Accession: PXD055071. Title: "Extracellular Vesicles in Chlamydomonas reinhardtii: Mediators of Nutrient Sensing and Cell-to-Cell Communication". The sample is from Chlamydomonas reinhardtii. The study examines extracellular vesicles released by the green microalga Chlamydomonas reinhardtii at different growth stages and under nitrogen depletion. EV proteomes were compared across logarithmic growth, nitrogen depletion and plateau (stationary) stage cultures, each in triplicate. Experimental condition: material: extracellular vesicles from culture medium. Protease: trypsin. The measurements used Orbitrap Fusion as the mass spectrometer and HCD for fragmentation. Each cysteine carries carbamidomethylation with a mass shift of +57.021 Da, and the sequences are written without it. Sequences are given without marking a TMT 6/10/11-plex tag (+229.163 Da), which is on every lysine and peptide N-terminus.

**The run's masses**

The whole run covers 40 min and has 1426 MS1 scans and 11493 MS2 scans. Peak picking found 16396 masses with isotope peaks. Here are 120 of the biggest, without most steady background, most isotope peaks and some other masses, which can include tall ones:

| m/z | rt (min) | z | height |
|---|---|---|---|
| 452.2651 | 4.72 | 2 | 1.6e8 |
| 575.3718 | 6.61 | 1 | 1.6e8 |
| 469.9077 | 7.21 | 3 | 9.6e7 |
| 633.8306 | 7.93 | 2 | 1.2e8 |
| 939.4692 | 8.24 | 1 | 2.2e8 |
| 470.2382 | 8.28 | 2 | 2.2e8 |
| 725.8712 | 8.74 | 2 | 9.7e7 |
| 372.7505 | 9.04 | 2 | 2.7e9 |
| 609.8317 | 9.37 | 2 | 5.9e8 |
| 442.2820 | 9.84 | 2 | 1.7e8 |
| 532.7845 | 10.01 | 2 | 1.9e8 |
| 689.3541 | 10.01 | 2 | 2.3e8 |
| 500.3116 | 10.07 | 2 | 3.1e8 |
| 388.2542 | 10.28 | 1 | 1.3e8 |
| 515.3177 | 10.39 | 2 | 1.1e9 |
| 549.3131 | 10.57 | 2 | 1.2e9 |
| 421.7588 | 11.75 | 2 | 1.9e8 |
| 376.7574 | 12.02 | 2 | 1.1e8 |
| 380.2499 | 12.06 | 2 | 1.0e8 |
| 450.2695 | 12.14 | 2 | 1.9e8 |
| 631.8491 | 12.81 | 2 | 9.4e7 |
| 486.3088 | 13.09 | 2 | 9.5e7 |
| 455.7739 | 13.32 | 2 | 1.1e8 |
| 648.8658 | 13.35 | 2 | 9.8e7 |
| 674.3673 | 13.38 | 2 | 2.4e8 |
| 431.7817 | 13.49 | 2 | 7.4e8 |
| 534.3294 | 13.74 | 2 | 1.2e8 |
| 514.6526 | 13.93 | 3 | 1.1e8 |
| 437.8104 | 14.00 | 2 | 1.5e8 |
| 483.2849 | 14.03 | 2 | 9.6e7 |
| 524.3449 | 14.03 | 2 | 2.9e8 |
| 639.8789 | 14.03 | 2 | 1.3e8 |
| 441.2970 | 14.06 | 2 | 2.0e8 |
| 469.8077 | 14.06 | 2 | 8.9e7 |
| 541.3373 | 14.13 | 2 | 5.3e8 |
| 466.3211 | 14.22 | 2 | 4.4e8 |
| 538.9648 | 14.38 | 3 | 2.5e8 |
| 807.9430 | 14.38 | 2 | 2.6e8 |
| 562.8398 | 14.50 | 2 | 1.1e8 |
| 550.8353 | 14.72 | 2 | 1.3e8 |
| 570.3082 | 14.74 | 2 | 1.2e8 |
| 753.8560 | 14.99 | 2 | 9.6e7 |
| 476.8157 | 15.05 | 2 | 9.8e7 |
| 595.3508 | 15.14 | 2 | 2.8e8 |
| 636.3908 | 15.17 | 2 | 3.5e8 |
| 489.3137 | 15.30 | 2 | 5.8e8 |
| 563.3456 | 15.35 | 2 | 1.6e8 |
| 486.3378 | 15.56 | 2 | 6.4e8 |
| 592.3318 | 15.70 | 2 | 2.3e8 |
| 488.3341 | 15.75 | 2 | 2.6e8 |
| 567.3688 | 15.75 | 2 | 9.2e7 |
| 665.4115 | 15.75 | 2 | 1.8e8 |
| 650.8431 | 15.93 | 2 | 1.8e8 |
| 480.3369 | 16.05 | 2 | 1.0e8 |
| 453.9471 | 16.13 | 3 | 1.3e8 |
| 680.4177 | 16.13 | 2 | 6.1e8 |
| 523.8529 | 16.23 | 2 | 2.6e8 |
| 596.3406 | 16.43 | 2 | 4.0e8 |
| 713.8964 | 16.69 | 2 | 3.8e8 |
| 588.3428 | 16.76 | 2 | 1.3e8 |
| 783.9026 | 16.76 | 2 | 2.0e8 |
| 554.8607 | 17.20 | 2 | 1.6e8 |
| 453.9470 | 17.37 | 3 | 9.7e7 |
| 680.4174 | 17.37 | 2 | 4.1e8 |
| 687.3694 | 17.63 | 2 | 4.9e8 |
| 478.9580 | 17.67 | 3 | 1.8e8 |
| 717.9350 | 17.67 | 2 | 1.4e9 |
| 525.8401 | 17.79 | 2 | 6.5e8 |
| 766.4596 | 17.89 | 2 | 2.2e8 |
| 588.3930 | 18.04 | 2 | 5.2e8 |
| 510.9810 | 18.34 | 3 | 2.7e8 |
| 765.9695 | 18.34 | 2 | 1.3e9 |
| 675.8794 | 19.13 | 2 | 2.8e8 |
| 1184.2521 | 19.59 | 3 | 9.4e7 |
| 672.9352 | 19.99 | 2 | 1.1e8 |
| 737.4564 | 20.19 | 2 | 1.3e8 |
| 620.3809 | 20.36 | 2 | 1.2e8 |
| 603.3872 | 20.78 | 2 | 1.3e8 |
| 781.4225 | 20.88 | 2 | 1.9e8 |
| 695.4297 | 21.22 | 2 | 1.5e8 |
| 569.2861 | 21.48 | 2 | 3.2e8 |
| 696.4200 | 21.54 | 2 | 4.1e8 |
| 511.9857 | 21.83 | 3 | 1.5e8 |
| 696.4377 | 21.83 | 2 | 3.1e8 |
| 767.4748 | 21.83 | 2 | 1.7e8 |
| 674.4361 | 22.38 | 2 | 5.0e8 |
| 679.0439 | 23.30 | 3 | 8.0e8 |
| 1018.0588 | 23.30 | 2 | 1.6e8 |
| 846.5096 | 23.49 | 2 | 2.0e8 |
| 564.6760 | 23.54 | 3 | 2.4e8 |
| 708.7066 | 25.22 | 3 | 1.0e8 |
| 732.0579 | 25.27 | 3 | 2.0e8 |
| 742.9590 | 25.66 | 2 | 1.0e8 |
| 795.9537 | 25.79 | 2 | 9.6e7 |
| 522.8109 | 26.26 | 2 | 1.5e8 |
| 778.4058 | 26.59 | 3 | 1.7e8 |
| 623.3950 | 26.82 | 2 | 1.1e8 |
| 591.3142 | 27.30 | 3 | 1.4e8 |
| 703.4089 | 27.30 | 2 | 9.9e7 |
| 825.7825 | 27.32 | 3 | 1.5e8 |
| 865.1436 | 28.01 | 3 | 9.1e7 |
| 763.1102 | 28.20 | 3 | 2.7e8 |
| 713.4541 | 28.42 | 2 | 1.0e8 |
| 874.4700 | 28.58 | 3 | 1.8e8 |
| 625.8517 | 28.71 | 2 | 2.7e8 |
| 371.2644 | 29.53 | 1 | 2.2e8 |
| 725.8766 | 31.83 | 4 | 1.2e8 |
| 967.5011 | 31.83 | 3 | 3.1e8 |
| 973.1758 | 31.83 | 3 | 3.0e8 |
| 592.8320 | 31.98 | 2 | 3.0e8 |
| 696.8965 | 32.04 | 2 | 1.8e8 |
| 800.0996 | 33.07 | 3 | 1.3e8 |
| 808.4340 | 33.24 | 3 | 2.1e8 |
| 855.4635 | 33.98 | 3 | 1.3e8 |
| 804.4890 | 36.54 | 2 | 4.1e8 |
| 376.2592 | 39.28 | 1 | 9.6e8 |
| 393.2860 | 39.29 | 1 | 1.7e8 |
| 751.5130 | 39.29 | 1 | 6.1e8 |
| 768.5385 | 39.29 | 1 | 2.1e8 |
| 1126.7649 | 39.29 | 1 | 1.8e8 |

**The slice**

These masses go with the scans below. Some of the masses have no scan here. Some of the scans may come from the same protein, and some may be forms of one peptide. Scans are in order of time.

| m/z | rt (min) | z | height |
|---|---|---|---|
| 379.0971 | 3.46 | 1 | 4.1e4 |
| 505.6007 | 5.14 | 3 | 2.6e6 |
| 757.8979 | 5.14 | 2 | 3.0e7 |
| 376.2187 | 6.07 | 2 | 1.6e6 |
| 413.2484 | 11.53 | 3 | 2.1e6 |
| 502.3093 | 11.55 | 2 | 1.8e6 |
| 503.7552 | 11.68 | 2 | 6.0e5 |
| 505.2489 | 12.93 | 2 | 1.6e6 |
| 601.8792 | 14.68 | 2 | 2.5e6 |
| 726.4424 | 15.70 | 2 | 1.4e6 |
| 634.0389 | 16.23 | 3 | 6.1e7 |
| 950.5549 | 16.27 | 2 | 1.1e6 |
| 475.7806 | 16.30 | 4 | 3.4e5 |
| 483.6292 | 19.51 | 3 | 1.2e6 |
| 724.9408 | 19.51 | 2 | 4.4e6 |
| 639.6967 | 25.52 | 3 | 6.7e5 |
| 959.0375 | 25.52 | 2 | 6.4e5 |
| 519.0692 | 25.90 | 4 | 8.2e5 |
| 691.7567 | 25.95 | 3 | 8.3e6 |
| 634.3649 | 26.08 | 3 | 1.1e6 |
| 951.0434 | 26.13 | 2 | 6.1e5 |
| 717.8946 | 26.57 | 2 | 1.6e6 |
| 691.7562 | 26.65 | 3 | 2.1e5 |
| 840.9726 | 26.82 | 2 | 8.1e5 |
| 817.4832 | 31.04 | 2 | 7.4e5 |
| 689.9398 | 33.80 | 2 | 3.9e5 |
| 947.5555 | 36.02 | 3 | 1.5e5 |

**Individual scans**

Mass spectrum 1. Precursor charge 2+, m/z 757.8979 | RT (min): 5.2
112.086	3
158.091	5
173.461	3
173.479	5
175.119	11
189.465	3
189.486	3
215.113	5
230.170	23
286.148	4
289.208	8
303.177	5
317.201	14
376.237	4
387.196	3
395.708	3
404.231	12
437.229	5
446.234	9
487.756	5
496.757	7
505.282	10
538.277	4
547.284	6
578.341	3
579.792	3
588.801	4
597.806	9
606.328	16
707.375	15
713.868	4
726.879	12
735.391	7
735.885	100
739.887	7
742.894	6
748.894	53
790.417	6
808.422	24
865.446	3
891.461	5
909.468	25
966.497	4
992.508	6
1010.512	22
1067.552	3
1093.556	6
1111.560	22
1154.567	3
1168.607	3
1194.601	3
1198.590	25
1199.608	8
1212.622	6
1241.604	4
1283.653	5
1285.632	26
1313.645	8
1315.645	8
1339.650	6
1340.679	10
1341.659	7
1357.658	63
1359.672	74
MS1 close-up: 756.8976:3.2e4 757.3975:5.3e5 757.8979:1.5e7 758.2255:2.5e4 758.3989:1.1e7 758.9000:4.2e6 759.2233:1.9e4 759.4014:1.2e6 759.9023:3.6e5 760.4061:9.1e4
Peaks accounted for: {"112.086": "Imm-R-NH3", "158.091": "y(1)-NH3", "175.119": "y(1)", "215.113": "y(2)-NH3", "230.170": "cleaved tag", "286.148": "y(3)-NH3", "289.208": "a(1)", "303.177": "y(3)", "317.201": "b(1)", "376.237": "a(2)", "387.196": "y(4)-NH3", "395.708": "y(8)-H2O^2", "404.231": "b(2)", "446.234": "y(9)-H2O^2", "496.757": "y(10)-H2O^2", "505.282": "b(3)", "547.284": "y(11)-H2O^2", "606.328": "b(4)", "707.375": "b(5)", "748.894": "p-H2O^2", "790.417": "b(6)-H2O", "808.422": "b(6)", "891.461": "b(7)-H2O", "909.468": "b(7)", "992.508": "b(8)-H2O", "1010.512": "b(8)", "1093.556": "b(9)-H2O", "1111.560": "b(9)", "1194.601": "b(10)-H2O", "1198.590": "y(12)", "1212.622": "b(10)", "1283.653": "b(11)", "1340.679": "b(12)"}
Rank 1: SSTTTTTTTTAGR - 99%

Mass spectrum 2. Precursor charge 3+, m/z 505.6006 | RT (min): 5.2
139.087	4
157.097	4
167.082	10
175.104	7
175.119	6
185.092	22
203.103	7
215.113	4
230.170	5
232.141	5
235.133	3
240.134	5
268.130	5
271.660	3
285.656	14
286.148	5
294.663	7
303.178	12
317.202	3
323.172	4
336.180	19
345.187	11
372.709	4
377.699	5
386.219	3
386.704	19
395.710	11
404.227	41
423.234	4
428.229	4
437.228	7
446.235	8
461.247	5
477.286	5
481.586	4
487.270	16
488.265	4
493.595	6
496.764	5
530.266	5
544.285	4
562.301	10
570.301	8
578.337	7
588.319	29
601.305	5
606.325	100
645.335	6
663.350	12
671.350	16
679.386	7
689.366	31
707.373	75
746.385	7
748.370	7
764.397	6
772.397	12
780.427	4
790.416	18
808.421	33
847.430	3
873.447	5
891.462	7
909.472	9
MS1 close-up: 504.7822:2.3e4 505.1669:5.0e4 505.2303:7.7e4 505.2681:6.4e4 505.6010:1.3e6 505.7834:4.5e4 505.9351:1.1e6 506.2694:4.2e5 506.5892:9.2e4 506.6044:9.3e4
Same neutral mass as scan 1, at another charge and at about the same time. Shared peaks include scan 1's b(1), b(2), b(4), b(5), b(6), b(7), y(1) and y(3).
Peaks accounted for: {"175.119": "y(1)", "185.092": "internal-TT-H2O", "203.103": "internal-TT", "215.113": "y(2)-NH3", "230.170": "cleaved tag", "232.141": "y(2)", "286.148": "y(3)-NH3", "294.663": "y(6)-H2O^2", "303.178": "y(3)", "317.202": "b(1)", "345.187": "y(7)-H2O^2", "386.219": "b(2)-H2O", "395.710": "y(8)-H2O^2", "404.227": "b(2)", "446.235": "y(9)-H2O^2", "477.286": "a(3)", "487.270": "b(3)-H2O", "496.764": "y(10)-H2O^2", "578.337": "a(4)", "588.319": "b(4)-H2O", "606.325": "b(4)", "679.386": "a(5)", "689.366": "b(5)-H2O", "707.373": "b(5)", "780.427": "a(6)", "790.416": "b(6)-H2O", "808.421": "b(6)", "891.462": "b(7)-H2O", "909.472": "b(7)"}
Rank 1: SSTTTTTTTTAGR - 99%

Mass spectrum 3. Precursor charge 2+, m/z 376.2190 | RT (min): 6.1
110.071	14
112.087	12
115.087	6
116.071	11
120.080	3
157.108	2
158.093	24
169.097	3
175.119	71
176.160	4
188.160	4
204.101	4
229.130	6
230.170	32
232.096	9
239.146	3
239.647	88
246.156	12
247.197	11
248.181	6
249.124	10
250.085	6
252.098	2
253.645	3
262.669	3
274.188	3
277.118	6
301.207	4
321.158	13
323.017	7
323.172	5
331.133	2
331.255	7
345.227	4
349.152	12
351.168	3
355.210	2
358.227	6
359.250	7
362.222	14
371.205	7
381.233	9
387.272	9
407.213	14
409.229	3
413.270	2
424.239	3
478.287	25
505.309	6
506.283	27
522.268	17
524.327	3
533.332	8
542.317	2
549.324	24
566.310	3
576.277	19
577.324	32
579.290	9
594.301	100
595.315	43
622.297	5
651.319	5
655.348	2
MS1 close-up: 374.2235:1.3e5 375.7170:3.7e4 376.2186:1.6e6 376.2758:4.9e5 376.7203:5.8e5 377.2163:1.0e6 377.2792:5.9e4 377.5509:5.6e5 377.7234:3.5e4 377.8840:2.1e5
Peaks accounted for: none made
Rank 1: unknown

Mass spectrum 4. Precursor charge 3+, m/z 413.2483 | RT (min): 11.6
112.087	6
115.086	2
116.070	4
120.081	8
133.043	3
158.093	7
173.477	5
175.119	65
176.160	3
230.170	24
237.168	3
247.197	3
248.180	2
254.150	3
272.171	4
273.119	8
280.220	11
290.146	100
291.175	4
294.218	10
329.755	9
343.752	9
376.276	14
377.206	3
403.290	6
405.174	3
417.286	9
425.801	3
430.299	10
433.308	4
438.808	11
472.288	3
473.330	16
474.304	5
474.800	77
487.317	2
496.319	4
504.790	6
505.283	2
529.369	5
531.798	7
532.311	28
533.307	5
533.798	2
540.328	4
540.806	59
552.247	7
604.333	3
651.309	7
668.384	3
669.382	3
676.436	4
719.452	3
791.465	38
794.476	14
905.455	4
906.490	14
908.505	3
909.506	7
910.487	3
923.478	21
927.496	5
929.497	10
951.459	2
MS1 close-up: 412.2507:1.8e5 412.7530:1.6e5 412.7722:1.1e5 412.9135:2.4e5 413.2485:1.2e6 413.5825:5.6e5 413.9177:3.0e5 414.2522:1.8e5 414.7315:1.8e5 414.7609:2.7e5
Peaks accounted for: none made
Rank 1: not identified

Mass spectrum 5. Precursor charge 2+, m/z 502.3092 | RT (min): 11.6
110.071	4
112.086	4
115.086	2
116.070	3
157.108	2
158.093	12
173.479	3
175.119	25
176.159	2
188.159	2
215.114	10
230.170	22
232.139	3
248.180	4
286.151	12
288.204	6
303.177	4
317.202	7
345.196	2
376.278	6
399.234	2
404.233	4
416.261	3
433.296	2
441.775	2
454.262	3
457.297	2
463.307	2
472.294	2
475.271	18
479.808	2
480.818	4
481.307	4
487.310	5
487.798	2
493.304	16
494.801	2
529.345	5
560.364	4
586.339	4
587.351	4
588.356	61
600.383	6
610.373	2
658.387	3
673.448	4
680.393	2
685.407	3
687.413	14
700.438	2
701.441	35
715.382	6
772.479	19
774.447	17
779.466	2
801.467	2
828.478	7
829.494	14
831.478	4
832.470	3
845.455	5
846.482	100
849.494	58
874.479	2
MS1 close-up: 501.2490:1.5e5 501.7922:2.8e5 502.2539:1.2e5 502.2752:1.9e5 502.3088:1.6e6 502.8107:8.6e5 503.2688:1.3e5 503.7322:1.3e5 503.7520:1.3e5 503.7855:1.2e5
Peaks accounted for: {"112.086": "Imm-R-NH3", "157.108": "y(1)-H2O", "158.093": "y(1)-NH3", "175.119": "y(1)", "215.114": "y(2)-NH3", "230.170": "cleaved tag", "232.139": "y(2)", "286.151": "y(3)-NH3", "303.177": "y(3)", "317.202": "b(1)", "399.234": "y(4)-NH3", "404.233": "b(2)", "416.261": "y(4)", "475.271": "b(3)", "493.304": "p-H2O^2", "529.345": "y(5)", "560.364": "a(4)", "588.356": "b(4)", "600.383": "y(6)", "673.448": "a(5)", "687.413": "y(7)", "701.441": "b(5)", "772.479": "b(6)", "829.494": "b(7)"}
Rank 1: SSALIAGR - 98%

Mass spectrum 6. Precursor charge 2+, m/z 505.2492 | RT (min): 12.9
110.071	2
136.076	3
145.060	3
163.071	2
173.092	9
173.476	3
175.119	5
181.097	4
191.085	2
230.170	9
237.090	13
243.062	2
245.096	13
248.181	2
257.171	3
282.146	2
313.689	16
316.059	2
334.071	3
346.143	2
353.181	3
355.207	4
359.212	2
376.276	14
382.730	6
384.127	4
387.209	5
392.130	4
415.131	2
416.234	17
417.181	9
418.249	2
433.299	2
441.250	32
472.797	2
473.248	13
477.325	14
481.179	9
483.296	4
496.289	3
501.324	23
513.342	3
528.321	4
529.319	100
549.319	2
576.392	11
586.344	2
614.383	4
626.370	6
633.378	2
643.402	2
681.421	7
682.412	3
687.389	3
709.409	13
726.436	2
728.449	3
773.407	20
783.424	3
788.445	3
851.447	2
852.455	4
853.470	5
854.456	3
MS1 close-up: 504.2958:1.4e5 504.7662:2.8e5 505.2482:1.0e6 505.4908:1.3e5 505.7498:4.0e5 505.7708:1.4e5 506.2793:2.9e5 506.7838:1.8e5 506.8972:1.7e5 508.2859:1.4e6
Peaks accounted for: {"173.092": "y(2)-CH4SO", "230.170": "cleaved tag", "237.090": "y(2)", "245.096": "internal-PM(ox)", "359.212": "b(1)", "384.127": "y(3)", "392.130": "internal-PM(ox)M(ox)", "416.234": "b(2)", "417.181": "y(4)-CH4SO", "473.248": "p-CH4SO^2", "481.179": "y(4)", "501.324": "a(3)", "529.319": "b(3)", "626.370": "b(4)", "709.409": "b(5)-CH4SO", "773.407": "b(5)"}
Rank 1: EGLPM(ox)M(ox)A - 65% or none of these - 35%

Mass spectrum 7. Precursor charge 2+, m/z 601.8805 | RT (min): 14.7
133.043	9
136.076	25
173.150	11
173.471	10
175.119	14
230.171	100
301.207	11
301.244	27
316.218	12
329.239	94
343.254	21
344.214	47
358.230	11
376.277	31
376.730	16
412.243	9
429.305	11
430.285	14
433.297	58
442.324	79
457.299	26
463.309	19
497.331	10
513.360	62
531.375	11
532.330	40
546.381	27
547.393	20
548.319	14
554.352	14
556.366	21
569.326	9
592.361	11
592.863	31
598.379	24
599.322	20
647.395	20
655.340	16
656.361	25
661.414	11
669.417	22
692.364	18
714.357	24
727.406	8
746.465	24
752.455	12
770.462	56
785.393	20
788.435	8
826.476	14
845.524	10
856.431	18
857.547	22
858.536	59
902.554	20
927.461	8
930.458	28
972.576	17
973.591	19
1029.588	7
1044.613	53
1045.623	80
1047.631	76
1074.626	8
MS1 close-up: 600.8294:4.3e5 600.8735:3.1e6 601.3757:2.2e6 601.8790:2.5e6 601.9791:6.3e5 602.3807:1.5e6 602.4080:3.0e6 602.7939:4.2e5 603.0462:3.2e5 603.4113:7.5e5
Peaks accounted for: {"230.171": "cleaved tag", "301.207": "b(1)", "358.230": "b(2)", "376.277": "y(1)", "429.305": "a(3)", "433.297": "y(2)", "457.299": "b(3)", "556.366": "b(4)", "647.395": "y(4)", "746.465": "y(5)", "752.455": "b(6)-H2O", "770.462": "b(6)", "845.524": "y(6)", "902.554": "y(7)"}
Rank 1: AGVVVDGK - 99%

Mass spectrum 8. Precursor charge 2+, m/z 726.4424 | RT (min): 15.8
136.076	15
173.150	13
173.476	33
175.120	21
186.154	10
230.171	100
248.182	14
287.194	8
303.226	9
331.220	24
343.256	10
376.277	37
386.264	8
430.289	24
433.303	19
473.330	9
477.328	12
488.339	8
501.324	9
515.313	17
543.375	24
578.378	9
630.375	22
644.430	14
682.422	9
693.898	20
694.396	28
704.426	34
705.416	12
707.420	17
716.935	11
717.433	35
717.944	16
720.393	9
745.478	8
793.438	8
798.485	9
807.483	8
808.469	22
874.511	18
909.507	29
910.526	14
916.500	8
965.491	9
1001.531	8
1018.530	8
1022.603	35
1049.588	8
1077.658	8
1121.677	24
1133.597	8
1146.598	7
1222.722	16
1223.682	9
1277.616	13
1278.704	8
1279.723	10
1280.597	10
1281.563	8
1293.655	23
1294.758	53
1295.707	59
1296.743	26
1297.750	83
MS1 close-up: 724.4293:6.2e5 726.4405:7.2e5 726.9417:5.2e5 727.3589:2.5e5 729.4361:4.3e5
Peaks accounted for: {"230.171": "cleaved tag", "303.226": "a(1)", "331.220": "b(1)", "376.277": "y(1)", "430.289": "b(2)", "477.328": "y(2)", "543.375": "b(3)", "578.378": "y(3)", "644.430": "b(4)", "707.420": "y(4)", "717.433": "p-H2O^2", "717.944": "p-NH3^2", "745.478": "b(5)", "808.469": "y(5)", "874.511": "b(6)", "909.507": "y(6)", "1022.603": "y(7)", "1121.677": "y(8)"}
Rank 1: TVLTTETTK - 99%

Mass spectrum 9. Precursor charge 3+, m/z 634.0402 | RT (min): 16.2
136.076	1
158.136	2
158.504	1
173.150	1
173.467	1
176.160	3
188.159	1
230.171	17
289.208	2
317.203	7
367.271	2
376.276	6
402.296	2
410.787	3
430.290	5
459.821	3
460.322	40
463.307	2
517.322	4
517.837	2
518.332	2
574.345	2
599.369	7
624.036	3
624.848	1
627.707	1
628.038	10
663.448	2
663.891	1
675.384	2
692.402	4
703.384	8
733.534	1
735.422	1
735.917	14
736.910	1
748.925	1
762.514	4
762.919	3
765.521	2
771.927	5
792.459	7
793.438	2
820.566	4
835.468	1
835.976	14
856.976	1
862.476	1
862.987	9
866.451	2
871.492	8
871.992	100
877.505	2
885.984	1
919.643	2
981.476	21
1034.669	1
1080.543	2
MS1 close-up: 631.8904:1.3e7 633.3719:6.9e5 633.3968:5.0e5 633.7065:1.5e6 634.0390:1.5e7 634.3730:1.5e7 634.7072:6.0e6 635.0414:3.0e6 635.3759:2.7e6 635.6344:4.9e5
Peaks accounted for: {"136.076": "Imm-Y", "230.171": "cleaved tag", "289.208": "a(1)", "317.203": "b(1)", "367.271": "y(2)^2", "376.276": "y(1)", "402.296": "a(2)", "410.787": "y(3)^2", "430.290": "b(2)", "460.322": "y(4)^2", "517.322": "b(3)", "517.837": "y(5)^2", "574.345": "b(4)", "599.369": "y(6)^2", "628.038": "p-H2O^3", "663.891": "y(7)^2", "692.402": "y(8)^2", "703.384": "b(5)", "733.534": "y(2)", "735.917": "y(9)^2", "762.919": "b(10)^2", "792.459": "y(10)^2", "820.566": "y(3)", "866.451": "b(6)", "919.643": "y(4)", "981.476": "b(7)", "1034.669": "y(5)", "1080.543": "b(8)"}
Rank 1: SISGEYDVSKK - 99%

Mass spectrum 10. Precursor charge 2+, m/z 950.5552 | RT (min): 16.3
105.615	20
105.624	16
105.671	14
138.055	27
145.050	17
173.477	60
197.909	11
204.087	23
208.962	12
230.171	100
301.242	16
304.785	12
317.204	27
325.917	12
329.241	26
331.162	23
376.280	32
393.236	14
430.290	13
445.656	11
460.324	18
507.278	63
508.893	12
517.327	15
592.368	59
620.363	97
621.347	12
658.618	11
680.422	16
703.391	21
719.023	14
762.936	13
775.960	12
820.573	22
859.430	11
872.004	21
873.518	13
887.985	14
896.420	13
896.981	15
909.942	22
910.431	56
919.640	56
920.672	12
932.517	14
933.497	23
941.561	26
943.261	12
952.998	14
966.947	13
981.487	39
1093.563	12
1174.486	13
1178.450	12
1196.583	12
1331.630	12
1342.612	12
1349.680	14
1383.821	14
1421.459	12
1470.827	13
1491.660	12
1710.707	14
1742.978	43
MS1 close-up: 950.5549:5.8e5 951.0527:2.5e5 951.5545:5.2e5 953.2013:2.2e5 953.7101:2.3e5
The same neutral mass as scan 9, in a different charge state and at about the same time. The peaks in common include that scan's b(2), b(3), b(5), b(7), b(10)^2, y(1), y(3) and y(4).
Peaks accounted for: {"230.171": "cleaved tag", "317.204": "b(1)", "376.280": "y(1)", "430.290": "b(2)", "517.327": "b(3)", "703.391": "b(5)", "762.936": "b(10)^2", "820.573": "y(3)", "919.640": "y(4)", "941.561": "p-H2O^2", "981.487": "b(7)", "1383.821": "y(8)", "1470.827": "y(9)"}
Rank 1: SISGEYDVSKK - 99%

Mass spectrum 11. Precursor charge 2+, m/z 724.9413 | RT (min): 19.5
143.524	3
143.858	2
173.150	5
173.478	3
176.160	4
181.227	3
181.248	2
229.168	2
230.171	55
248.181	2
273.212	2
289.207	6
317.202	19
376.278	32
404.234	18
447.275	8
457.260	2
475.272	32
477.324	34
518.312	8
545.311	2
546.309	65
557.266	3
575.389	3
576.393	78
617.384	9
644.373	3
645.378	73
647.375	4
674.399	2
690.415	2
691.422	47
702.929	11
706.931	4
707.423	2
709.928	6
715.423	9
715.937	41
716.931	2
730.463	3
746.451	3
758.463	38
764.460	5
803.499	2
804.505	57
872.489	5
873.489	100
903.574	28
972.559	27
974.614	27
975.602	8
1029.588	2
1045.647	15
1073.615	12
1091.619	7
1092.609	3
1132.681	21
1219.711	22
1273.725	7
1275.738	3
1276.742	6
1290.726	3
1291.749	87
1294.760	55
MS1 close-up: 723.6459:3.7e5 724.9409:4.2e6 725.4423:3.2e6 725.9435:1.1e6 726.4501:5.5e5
Peaks accounted for: {"230.171": "cleaved tag", "289.207": "a(1)", "317.202": "b(1)", "376.278": "y(1)", "404.234": "b(2)", "447.275": "a(3)", "457.260": "b(3)-H2O", "475.272": "b(3)", "477.324": "y(2)", "518.312": "a(4)", "546.309": "b(4)", "576.393": "y(3)", "617.384": "a(5)", "645.378": "b(5)", "674.399": "y(4)-NH3", "691.422": "y(4)", "715.937": "p-H2O^2", "730.463": "a(6)", "758.463": "b(6)", "804.505": "y(5)", "873.489": "b(7)", "903.574": "y(6)", "972.559": "b(8)", "974.614": "y(7)", "1045.647": "y(8)", "1073.615": "b(9)", "1132.681": "y(9)"}
Rank 1: SSAAVIDVTK - 99%

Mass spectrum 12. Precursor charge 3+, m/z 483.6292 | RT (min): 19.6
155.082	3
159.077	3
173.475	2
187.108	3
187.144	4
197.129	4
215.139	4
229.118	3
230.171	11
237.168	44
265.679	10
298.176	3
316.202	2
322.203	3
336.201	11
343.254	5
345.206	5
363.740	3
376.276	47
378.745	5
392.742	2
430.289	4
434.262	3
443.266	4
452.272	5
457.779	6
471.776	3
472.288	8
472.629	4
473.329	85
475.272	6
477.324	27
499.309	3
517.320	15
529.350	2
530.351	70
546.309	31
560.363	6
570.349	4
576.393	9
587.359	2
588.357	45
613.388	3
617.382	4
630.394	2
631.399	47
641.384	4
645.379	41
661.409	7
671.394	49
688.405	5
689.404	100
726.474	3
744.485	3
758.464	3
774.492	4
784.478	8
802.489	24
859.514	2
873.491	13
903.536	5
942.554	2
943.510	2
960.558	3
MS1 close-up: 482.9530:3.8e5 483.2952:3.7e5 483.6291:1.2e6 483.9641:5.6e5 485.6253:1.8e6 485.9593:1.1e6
Same neutral mass as scan 11, in a different charge state and at about the same time. Shared peaks include that scan's b(3), b(4), b(5), b(6), b(7), y(1), y(2) and y(3).
Peaks accounted for: {"230.171": "cleaved tag", "376.276": "y(1)", "475.272": "b(3)", "477.324": "y(2)", "546.309": "b(4)", "576.393": "y(3)", "617.382": "a(5)", "645.379": "b(5)", "758.464": "b(6)", "873.491": "b(7)"}
Rank 1: SSAAVIDVTK - 99%

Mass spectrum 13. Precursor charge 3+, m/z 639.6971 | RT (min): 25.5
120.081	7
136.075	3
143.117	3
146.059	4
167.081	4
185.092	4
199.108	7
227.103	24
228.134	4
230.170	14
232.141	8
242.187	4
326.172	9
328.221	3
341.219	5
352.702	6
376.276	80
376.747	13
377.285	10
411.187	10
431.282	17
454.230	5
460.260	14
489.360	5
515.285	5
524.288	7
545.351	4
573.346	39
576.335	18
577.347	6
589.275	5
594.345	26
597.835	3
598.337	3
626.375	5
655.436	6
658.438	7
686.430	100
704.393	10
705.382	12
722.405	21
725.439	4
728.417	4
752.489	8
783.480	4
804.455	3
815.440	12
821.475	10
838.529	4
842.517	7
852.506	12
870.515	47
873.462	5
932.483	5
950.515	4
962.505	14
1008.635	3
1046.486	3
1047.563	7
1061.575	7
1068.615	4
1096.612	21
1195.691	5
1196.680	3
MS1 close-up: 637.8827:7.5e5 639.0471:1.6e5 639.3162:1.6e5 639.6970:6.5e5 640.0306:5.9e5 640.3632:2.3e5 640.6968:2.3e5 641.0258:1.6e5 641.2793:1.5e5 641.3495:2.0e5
Peaks accounted for: {"167.081": "internal-PS-H2O", "185.092": "internal-PS", "199.108": "internal-PE-CO", "227.103": "internal-PE", "228.134": "internal-VQ", "230.170": "cleaved tag", "326.172": "internal-PEV", "376.276": "y(1)", "411.187": "internal-PSPE", "454.230": "internal-PEVQ", "460.260": "b(2)", "515.285": "y(6)-H2O^2", "524.288": "y(6)^2", "545.351": "a(3)", "573.346": "b(3)", "576.335": "y(2)-H2O", "594.345": "y(2)", "658.438": "a(4)", "686.430": "b(4)", "704.393": "y(3)-H2O", "705.382": "y(3)-NH3", "722.405": "y(3)", "783.480": "b(5)", "821.475": "y(4)", "842.517": "a(6)", "852.506": "b(6)-H2O", "870.515": "b(6)", "950.515": "y(5)", "1047.563": "y(6)", "1068.615": "a(8)", "1096.612": "b(8)"}
Rank 1: TELLPSPEVQW(diox)K - 90%

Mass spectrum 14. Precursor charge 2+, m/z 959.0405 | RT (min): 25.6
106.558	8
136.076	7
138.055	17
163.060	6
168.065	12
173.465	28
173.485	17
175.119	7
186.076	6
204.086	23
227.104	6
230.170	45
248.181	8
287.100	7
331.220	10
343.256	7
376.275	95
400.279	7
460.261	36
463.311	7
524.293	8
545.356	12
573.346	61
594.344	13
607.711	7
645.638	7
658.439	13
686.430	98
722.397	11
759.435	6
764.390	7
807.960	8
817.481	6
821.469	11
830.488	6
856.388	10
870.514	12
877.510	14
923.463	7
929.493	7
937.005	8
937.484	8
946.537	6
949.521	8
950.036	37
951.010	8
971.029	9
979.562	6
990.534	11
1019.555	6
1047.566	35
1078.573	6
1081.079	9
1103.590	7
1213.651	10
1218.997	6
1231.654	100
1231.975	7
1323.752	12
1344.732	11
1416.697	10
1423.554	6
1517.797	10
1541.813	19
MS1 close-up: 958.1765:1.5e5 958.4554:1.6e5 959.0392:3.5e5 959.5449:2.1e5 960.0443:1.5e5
The same neutral mass as scan 13, in a different charge state and at about the same time. Recurring here: that scan's b(4), b(6), y(1), y(2), y(3), y(4), y(6) and y(6)^2.
Peaks accounted for: {"227.104": "internal-PE", "230.170": "cleaved tag", "331.220": "b(1)", "376.275": "y(1)", "460.261": "b(2)", "524.293": "y(6)^2", "545.356": "a(3)", "573.346": "b(3)", "594.344": "y(2)", "658.439": "a(4)", "686.430": "b(4)", "722.397": "y(3)", "821.469": "y(4)", "870.514": "b(6)", "950.036": "p-H2O^2", "1047.566": "y(6)", "1213.651": "y(8)-H2O", "1231.654": "y(8)", "1323.752": "b(10)", "1344.732": "y(9)", "1541.813": "b(11)"}
Rank 1: TELLPSPEVQW(diox)K - 90%

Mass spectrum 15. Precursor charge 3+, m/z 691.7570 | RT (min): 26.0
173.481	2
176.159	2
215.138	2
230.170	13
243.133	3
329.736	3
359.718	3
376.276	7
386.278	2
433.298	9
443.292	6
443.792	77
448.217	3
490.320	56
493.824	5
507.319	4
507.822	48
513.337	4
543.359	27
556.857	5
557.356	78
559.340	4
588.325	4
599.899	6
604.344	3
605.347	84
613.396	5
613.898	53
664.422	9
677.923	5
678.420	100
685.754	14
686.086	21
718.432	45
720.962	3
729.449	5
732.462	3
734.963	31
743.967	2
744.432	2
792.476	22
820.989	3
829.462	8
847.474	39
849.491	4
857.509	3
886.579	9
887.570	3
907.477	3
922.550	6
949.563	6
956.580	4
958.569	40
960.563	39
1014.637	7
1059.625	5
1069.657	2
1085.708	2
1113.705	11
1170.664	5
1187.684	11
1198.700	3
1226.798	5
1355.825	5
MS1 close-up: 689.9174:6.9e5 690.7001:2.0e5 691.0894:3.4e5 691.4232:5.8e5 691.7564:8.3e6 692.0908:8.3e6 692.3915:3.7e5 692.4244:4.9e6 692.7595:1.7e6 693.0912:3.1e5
Peaks accounted for: {"215.138": "internal-IE-CO", "230.170": "cleaved tag", "243.133": "internal-IE", "329.736": "b(2)^2", "359.718": "y(5)^2", "376.276": "y(1)", "386.278": "b(3)^2", "433.298": "y(2)", "443.792": "b(4)^2", "490.320": "y(3)", "507.822": "b(5)^2", "557.356": "b(6)^2", "588.325": "y(4)-NH3", "605.347": "y(4)", "613.898": "b(7)^2", "678.420": "b(8)^2", "685.754": "p-H2O^3", "686.086": "p-NH3^3", "718.432": "y(5)", "734.963": "b(9)^2", "792.476": "b(10)^2", "820.989": "b(11)^2", "829.462": "y(6)-H2O", "847.474": "y(6)", "849.491": "b(12)^2", "886.579": "b(4)", "960.563": "y(7)", "1014.637": "b(5)", "1059.625": "y(8)", "1085.708": "a(6)", "1113.705": "b(6)", "1170.664": "y(9)-NH3", "1187.684": "y(9)", "1226.798": "b(7)", "1355.825": "b(8)"}
Rank 1: AKLDQVIELN(deam)GGK - 99%

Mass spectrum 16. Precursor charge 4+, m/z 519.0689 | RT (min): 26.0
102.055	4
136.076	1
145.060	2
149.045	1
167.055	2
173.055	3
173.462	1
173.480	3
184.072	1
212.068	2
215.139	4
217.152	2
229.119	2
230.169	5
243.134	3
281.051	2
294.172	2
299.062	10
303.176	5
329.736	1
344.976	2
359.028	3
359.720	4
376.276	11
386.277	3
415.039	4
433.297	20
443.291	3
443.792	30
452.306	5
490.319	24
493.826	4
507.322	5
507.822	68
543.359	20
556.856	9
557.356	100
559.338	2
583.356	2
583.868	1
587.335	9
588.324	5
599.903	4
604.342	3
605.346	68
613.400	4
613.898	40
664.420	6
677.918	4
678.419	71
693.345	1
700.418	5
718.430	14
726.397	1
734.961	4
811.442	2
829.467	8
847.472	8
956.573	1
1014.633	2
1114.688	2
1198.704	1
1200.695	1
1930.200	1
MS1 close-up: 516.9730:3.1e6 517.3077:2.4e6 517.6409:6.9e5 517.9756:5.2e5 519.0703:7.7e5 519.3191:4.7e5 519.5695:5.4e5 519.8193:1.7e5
Same neutral mass as scan 15, at another charge and at about the same time. Recurring here: that scan's b(9)^2, y(1), y(2), y(3), y(4), y(5), y(5)^2 and y(6).
Peaks accounted for: {"102.055": "Imm-E", "145.060": "internal-N(deam)G-CO", "173.055": "internal-N(deam)G", "215.139": "internal-IE-CO", "217.152": "y(2)^2", "229.119": "internal-LD", "230.169": "cleaved tag", "243.134": "internal-IE", "303.176": "y(4)^2", "329.736": "b(2)^2", "359.720": "y(5)^2", "376.276": "y(1)", "386.277": "b(3)^2", "433.297": "y(2)", "443.792": "b(4)^2", "490.319": "y(3)", "507.822": "b(5)^2", "557.356": "b(6)^2", "587.335": "y(4)-H2O", "588.324": "y(4)-NH3", "605.346": "y(4)", "613.898": "b(7)^2", "678.419": "b(8)^2", "718.430": "y(5)", "734.961": "b(9)^2", "829.467": "y(6)-H2O", "847.472": "y(6)", "1014.633": "b(5)"}
Rank 1: AKLDQVIELN(deam)GGK - 99%

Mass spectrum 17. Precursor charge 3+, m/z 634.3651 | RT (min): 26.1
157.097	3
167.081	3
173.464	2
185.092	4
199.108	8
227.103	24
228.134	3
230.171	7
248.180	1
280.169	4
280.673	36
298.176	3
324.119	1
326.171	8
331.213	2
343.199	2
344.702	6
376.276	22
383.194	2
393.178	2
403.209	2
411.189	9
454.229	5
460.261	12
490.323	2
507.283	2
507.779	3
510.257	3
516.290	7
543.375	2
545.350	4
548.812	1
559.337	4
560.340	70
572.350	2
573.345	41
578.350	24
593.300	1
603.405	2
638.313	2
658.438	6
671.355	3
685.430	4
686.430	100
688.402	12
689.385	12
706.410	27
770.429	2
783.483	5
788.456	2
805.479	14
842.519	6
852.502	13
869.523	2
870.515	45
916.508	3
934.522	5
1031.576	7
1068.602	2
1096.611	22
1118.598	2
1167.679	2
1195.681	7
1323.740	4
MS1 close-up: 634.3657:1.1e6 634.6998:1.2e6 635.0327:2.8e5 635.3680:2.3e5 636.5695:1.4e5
Against scan 14, this peptide measures about 15.99 Da lighter. Shared peaks include that scan's b(2), b(3), b(4), b(6), b(10) and y(1). Moved by the same mass, divided by the ion's charge: scan 14's y(2) to 578.350, y(3) to 706.410, y(4) to 805.479, y(6) to 1031.576, y(6)^2 to 516.290.
Peaks accounted for: {"157.097": "internal-PS-CO", "167.081": "internal-PS-H2O", "185.092": "internal-PS", "199.108": "internal-PE-CO", "227.103": "internal-PE", "228.134": "internal-VQ", "230.171": "cleaved tag", "298.176": "internal-LPS", "326.171": "internal-PEV", "376.276": "y(1)", "411.189": "internal-PSPE", "454.229": "internal-PEVQ", "460.261": "b(2)", "507.283": "y(6)-H2O^2", "507.779": "y(6)-NH3^2", "510.257": "internal-PSPEV", "516.290": "y(6)^2", "545.350": "a(3)", "560.340": "y(2)-H2O", "573.345": "b(3)", "578.350": "y(2)", "638.313": "internal-PSPEVQ", "658.438": "a(4)", "686.430": "b(4)", "688.402": "y(3)-H2O", "689.385": "y(3)-NH3", "706.410": "y(3)", "783.483": "b(5)", "788.456": "y(4)-NH3", "805.479": "y(4)", "842.519": "a(6)", "852.502": "b(6)-H2O", "870.515": "b(6)", "916.508": "y(5)-H2O", "934.522": "y(5)", "1031.576": "y(6)", "1096.611": "b(8)", "1118.598": "y(7)", "1167.679": "a(9)", "1195.681": "b(9)", "1323.740": "b(10)"}
Rank 1: TELLPSPEVQW(ox)K - 90%

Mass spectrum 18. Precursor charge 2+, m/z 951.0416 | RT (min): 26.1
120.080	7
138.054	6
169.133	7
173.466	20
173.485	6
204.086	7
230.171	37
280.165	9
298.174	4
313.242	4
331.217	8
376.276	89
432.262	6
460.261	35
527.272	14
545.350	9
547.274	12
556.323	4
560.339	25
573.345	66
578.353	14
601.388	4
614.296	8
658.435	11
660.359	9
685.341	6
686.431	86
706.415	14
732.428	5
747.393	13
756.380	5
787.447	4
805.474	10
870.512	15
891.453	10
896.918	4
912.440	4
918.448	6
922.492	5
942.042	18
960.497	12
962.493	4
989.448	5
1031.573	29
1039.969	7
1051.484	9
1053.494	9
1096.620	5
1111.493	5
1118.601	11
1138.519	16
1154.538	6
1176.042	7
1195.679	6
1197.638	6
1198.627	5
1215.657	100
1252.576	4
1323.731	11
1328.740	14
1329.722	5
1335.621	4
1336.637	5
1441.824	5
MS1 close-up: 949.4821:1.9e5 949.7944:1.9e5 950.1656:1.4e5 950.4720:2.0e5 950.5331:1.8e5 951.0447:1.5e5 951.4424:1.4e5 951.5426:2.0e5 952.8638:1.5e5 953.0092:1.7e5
Same neutral mass as scan 17, at another charge and at about the same time. Shared peaks include that scan's b(9), b(10), y(1), y(2), y(3), y(4), y(6) and y(7).
Peaks accounted for: {"230.171": "cleaved tag", "280.165": "internal-LPS-H2O", "298.174": "internal-LPS", "331.217": "b(1)", "376.276": "y(1)", "432.262": "a(2)", "460.261": "b(2)", "545.350": "a(3)", "560.339": "y(2)-H2O", "573.345": "b(3)", "578.353": "y(2)", "658.435": "a(4)", "686.431": "b(4)", "706.415": "y(3)", "805.474": "y(4)", "870.512": "b(6)", "942.042": "p-H2O^2", "1031.573": "y(6)", "1096.620": "b(8)", "1118.601": "y(7)", "1195.679": "b(9)", "1197.638": "y(8)-H2O", "1198.627": "y(8)-NH3", "1215.657": "y(8)", "1323.731": "b(10)", "1328.740": "y(9)", "1441.824": "y(10)"}
Rank 1: TELLPSPEVQW(ox)K - 90%

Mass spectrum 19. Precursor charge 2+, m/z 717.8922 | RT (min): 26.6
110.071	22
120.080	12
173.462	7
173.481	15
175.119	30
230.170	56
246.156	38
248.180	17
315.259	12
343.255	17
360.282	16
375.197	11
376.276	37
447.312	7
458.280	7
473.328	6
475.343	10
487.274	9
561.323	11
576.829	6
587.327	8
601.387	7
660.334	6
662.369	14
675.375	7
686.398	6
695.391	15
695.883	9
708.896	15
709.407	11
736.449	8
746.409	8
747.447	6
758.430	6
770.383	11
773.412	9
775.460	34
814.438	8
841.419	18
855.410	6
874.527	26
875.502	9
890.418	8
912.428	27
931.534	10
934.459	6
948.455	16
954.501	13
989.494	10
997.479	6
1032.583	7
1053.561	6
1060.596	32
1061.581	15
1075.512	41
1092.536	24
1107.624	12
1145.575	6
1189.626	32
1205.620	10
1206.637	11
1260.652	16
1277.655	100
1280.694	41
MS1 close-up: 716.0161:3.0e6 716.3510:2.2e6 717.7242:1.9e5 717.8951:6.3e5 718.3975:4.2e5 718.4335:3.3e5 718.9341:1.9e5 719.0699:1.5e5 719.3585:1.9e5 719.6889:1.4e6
Peaks accounted for: {"175.119": "y(1)", "230.170": "cleaved tag", "246.156": "y(2)", "315.259": "a(1)", "343.255": "b(1)", "375.197": "y(3)", "561.323": "b(2)", "660.334": "y(6)", "662.369": "b(3)", "708.896": "p-H2O^2", "773.412": "y(7)", "775.460": "b(4)", "874.527": "b(5)", "931.534": "b(6)", "1060.596": "b(7)", "1075.512": "y(9)-NH3", "1092.536": "y(9)", "1189.626": "b(8)", "1260.652": "b(9)"}
Rank 1: LW(diox)TLVGEEAR - 90%

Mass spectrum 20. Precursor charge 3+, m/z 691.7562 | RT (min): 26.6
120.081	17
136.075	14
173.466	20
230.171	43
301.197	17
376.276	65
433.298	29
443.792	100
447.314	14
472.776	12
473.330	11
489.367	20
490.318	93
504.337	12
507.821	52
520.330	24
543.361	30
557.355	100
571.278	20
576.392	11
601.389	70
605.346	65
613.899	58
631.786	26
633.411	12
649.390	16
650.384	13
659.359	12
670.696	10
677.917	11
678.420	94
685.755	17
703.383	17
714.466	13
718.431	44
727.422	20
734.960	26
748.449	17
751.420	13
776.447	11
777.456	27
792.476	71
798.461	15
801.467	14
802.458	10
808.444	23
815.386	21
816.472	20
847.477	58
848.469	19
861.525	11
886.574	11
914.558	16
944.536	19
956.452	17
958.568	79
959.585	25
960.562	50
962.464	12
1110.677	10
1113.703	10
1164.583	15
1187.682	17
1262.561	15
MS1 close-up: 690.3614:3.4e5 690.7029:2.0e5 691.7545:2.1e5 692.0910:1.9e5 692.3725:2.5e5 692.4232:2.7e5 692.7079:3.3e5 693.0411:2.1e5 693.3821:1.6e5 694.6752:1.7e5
The same neutral mass as scan 16, at another charge. Shared peaks include scan 16's b(8)^2, b(9)^2, y(1), y(2), y(3), y(4), y(5) and y(6).
Peaks accounted for: {"230.171": "cleaved tag", "376.276": "y(1)", "433.298": "y(2)", "443.792": "b(4)^2", "490.318": "y(3)", "507.821": "b(5)^2", "557.355": "b(6)^2", "605.346": "y(4)", "613.899": "b(7)^2", "678.420": "b(8)^2", "685.755": "p-H2O^3", "718.431": "y(5)", "734.960": "b(9)^2", "792.476": "b(10)^2", "847.477": "y(6)", "886.574": "b(4)", "960.562": "y(7)", "1113.703": "b(6)", "1187.682": "y(9)"}
Rank 1: AKLDQVIELN(deam)GGK - 99%

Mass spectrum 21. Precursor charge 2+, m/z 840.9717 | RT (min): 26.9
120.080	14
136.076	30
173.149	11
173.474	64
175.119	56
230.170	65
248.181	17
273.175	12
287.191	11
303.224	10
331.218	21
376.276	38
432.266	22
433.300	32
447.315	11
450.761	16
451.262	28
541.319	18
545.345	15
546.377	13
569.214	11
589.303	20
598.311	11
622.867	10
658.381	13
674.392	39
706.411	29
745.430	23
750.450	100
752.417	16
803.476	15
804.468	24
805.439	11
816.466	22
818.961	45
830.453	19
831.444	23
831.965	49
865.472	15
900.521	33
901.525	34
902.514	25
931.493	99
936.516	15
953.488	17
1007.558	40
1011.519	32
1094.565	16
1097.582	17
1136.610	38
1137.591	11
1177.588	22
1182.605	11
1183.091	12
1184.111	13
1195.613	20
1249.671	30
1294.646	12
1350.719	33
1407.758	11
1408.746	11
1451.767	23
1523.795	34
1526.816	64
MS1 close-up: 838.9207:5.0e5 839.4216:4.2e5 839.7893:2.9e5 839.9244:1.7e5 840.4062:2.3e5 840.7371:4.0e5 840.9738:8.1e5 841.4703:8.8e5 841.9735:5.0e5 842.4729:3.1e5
Peaks accounted for: {"136.076": "Imm-Y", "175.119": "y(1)", "230.170": "cleaved tag", "303.224": "a(1)", "331.218": "b(1)", "432.266": "b(2)", "545.345": "b(3)", "674.392": "b(4)", "745.430": "b(5)", "750.450": "y(6)", "816.466": "b(6)", "831.965": "p-H2O^2", "865.472": "y(7)", "931.493": "b(7)", "936.516": "y(8)", "1007.558": "y(9)", "1094.565": "b(8)", "1177.588": "b(9)-H2O", "1195.613": "b(9)", "1249.671": "y(11)", "1350.719": "y(12)", "1407.758": "b(11)"}
Rank 1: TTLEAADYTVLVR - 99%

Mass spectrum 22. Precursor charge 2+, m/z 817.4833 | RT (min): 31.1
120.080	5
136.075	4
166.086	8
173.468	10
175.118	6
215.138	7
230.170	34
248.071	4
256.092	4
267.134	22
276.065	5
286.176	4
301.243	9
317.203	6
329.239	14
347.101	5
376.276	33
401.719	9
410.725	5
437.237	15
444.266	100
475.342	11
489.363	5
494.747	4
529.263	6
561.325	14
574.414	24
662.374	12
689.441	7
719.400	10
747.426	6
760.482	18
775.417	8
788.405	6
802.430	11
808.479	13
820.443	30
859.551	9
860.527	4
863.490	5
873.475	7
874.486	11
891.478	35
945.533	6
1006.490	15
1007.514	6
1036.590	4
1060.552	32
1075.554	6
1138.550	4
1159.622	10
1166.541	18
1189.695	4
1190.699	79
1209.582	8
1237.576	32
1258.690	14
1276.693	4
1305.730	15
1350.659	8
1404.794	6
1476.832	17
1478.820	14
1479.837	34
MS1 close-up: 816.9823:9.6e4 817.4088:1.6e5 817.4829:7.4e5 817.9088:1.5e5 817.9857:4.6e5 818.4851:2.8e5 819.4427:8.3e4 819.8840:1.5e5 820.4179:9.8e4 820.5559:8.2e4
Peaks accounted for: {"120.080": "Imm-F", "230.170": "cleaved tag", "301.243": "a(1)", "329.239": "b(1)", "376.276": "y(1)", "444.266": "b(2)", "475.342": "y(2)", "574.414": "y(3)", "689.441": "y(4)", "747.426": "a(5)", "760.482": "y(5)", "775.417": "b(5)", "808.479": "p-H2O^2", "859.551": "y(6)", "874.486": "b(6)", "945.533": "b(7)", "1060.552": "b(8)", "1159.622": "b(9)", "1190.699": "y(9)", "1258.690": "b(10)", "1305.730": "y(10)"}
Rank 1: VDPSFVADVVK - 99%

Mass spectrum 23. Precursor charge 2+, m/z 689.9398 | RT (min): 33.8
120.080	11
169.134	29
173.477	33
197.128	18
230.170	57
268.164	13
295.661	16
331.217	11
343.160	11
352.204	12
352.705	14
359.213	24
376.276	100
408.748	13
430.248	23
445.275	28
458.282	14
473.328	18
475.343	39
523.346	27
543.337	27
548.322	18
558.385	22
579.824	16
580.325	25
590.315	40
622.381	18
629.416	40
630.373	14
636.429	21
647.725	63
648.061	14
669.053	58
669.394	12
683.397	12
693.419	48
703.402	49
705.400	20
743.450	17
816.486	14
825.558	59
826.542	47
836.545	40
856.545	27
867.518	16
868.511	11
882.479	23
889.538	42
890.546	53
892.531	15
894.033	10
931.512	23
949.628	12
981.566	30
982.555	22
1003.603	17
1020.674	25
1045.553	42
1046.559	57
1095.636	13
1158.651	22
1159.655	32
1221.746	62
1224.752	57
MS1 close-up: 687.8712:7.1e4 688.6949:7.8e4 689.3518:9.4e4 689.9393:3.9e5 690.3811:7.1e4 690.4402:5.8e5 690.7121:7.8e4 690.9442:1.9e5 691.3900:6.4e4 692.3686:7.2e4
Peaks accounted for: {"120.080": "Imm-F", "230.170": "cleaved tag", "331.217": "a(1)", "359.213": "b(1)", "376.276": "y(1)", "430.248": "b(2)", "523.346": "y(2)", "543.337": "b(3)", "630.373": "b(4)", "636.429": "y(3)", "743.450": "b(5)", "836.545": "y(5)", "856.545": "b(6)", "949.628": "y(6)", "1003.603": "b(7)", "1020.674": "y(7)"}
Rank 1: EAISLLFK - 99%

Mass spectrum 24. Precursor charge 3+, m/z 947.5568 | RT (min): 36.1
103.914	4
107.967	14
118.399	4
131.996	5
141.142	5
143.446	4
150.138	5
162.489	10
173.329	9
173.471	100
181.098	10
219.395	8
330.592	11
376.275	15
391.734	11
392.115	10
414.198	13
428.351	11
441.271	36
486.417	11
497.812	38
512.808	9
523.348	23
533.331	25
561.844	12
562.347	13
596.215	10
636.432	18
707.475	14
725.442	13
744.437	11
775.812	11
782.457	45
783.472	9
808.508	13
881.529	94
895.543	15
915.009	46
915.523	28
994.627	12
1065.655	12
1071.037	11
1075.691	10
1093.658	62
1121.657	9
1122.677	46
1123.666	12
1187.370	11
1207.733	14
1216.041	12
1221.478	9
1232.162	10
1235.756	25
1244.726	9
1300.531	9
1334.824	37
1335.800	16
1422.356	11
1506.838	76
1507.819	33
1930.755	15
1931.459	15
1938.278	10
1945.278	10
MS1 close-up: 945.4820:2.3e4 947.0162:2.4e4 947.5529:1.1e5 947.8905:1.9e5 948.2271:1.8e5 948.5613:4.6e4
Peaks accounted for: {"376.275": "y(1)", "414.198": "internal-PTTN", "523.348": "y(2)", "636.432": "y(3)", "707.475": "y(4)", "725.442": "b(5)", "782.457": "b(6)", "808.508": "y(5)", "881.529": "b(7)", "895.543": "y(6)", "915.009": "y(16)-H2O^2", "915.523": "y(16)-NH3^2", "994.627": "b(8)", "1065.655": "b(9)", "1093.658": "y(8)", "1122.677": "b(10)", "1235.756": "b(11)", "1334.824": "b(12)", "1506.838": "y(12)"}
Rank 1: VAEPVGVIAGIVPTTNPTSTAIFK - 99%

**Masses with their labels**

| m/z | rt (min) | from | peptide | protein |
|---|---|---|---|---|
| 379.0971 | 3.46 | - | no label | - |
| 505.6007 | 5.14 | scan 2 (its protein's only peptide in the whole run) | SSTTTTTTTTAGR | Uncharacterized protein (A8JDF0) (rests on one peptide) |
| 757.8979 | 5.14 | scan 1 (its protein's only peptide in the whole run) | SSTTTTTTTTAGR | Uncharacterized protein (A8JDF0) (rests on one peptide) |
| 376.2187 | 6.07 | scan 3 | no label | - |
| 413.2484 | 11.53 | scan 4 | no label | - |
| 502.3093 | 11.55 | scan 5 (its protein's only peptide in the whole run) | SSALIAGR | Ammonium transporter (A0A2K3DLL1) (rests on one peptide) |
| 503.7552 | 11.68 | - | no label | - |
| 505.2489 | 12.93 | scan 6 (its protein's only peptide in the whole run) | EGLPM(ox)M(ox)A (uncertain) | Histone H2A (A8HRZ9), if the peptide is right (rests on one peptide) |
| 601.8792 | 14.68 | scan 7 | AGVVVDGK | adhE |
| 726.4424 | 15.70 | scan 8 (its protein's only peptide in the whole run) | TVLTTETTK | Uncharacterized protein (A8HPS9) (rests on one peptide) |
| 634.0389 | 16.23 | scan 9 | SISGEYDVSKK | Uncharacterized protein (A0A2K3E4T1) |
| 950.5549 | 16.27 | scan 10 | SISGEYDVSKK | Uncharacterized protein (A0A2K3E4T1) |
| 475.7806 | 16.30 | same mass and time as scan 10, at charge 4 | SISGEYDVSKK | Uncharacterized protein (A0A2K3E4T1) |
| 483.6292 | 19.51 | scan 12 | SSAAVIDVTK | Large ribosomal subunit protein uL15/eL18 domain-containing protein (A8I2T0) |
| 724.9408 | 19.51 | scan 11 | SSAAVIDVTK | Large ribosomal subunit protein uL15/eL18 domain-containing protein (A8I2T0) |
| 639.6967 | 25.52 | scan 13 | TELLPSPEVQW(diox)K | Uncharacterized protein (A0A2K3E4T1) |
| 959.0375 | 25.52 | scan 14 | TELLPSPEVQW(diox)K | Uncharacterized protein (A0A2K3E4T1) |
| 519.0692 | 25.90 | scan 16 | AKLDQVIELN(deam)GGK | Uncharacterized protein (A0A2K3E4T1) |
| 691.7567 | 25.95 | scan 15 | AKLDQVIELN(deam)GGK | Uncharacterized protein (A0A2K3E4T1) |
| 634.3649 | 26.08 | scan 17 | TELLPSPEVQW(ox)K | Uncharacterized protein (A0A2K3E4T1) |
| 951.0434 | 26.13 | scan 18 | TELLPSPEVQW(ox)K | Uncharacterized protein (A0A2K3E4T1) |
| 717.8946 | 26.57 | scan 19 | LW(diox)TLVGEEAR | Large ribosomal subunit protein uL15/eL18 domain-containing protein (A8I2T0) |
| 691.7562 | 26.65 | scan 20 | AKLDQVIELN(deam)GGK | Uncharacterized protein (A0A2K3E4T1) |
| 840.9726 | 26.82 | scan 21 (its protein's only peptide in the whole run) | TTLEAADYTVLVR | RRM domain-containing protein (A0A2K3DPK2) (rests on one peptide) |
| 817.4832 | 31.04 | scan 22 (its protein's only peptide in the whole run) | VDPSFVADVVK | ACR2.2 (rests on one peptide) |
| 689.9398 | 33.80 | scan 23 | EAISLLFK | adhE |
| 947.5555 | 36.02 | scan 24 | VAEPVGVIAGIVPTTNPTSTAIFK | adhE |

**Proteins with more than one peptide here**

- Scans 7, 23 and 24: 3 peptides of alcohol dehydrogenase (adhE, Q1RS84). These scans cover residues 177-200, 361-368 and 751-758 of its 954 residues.
- Scans 9, 10, 13, 14, 15, 16, 17, 18 and 20: 3 peptides of Uncharacterized protein (CHLRE_01g002500v5, A0A2K3E4T1). These scans cover residues 5-15, 86-97 and 121-133 of its 243 residues.
- Scans 11, 12 and 19: 2 peptides of Large ribosomal subunit protein uL15/eL18 domain-containing protein (CHLRE_02g115200v5, A8I2T0). These scans cover residues 78-87 and 95-104 of its 147 residues.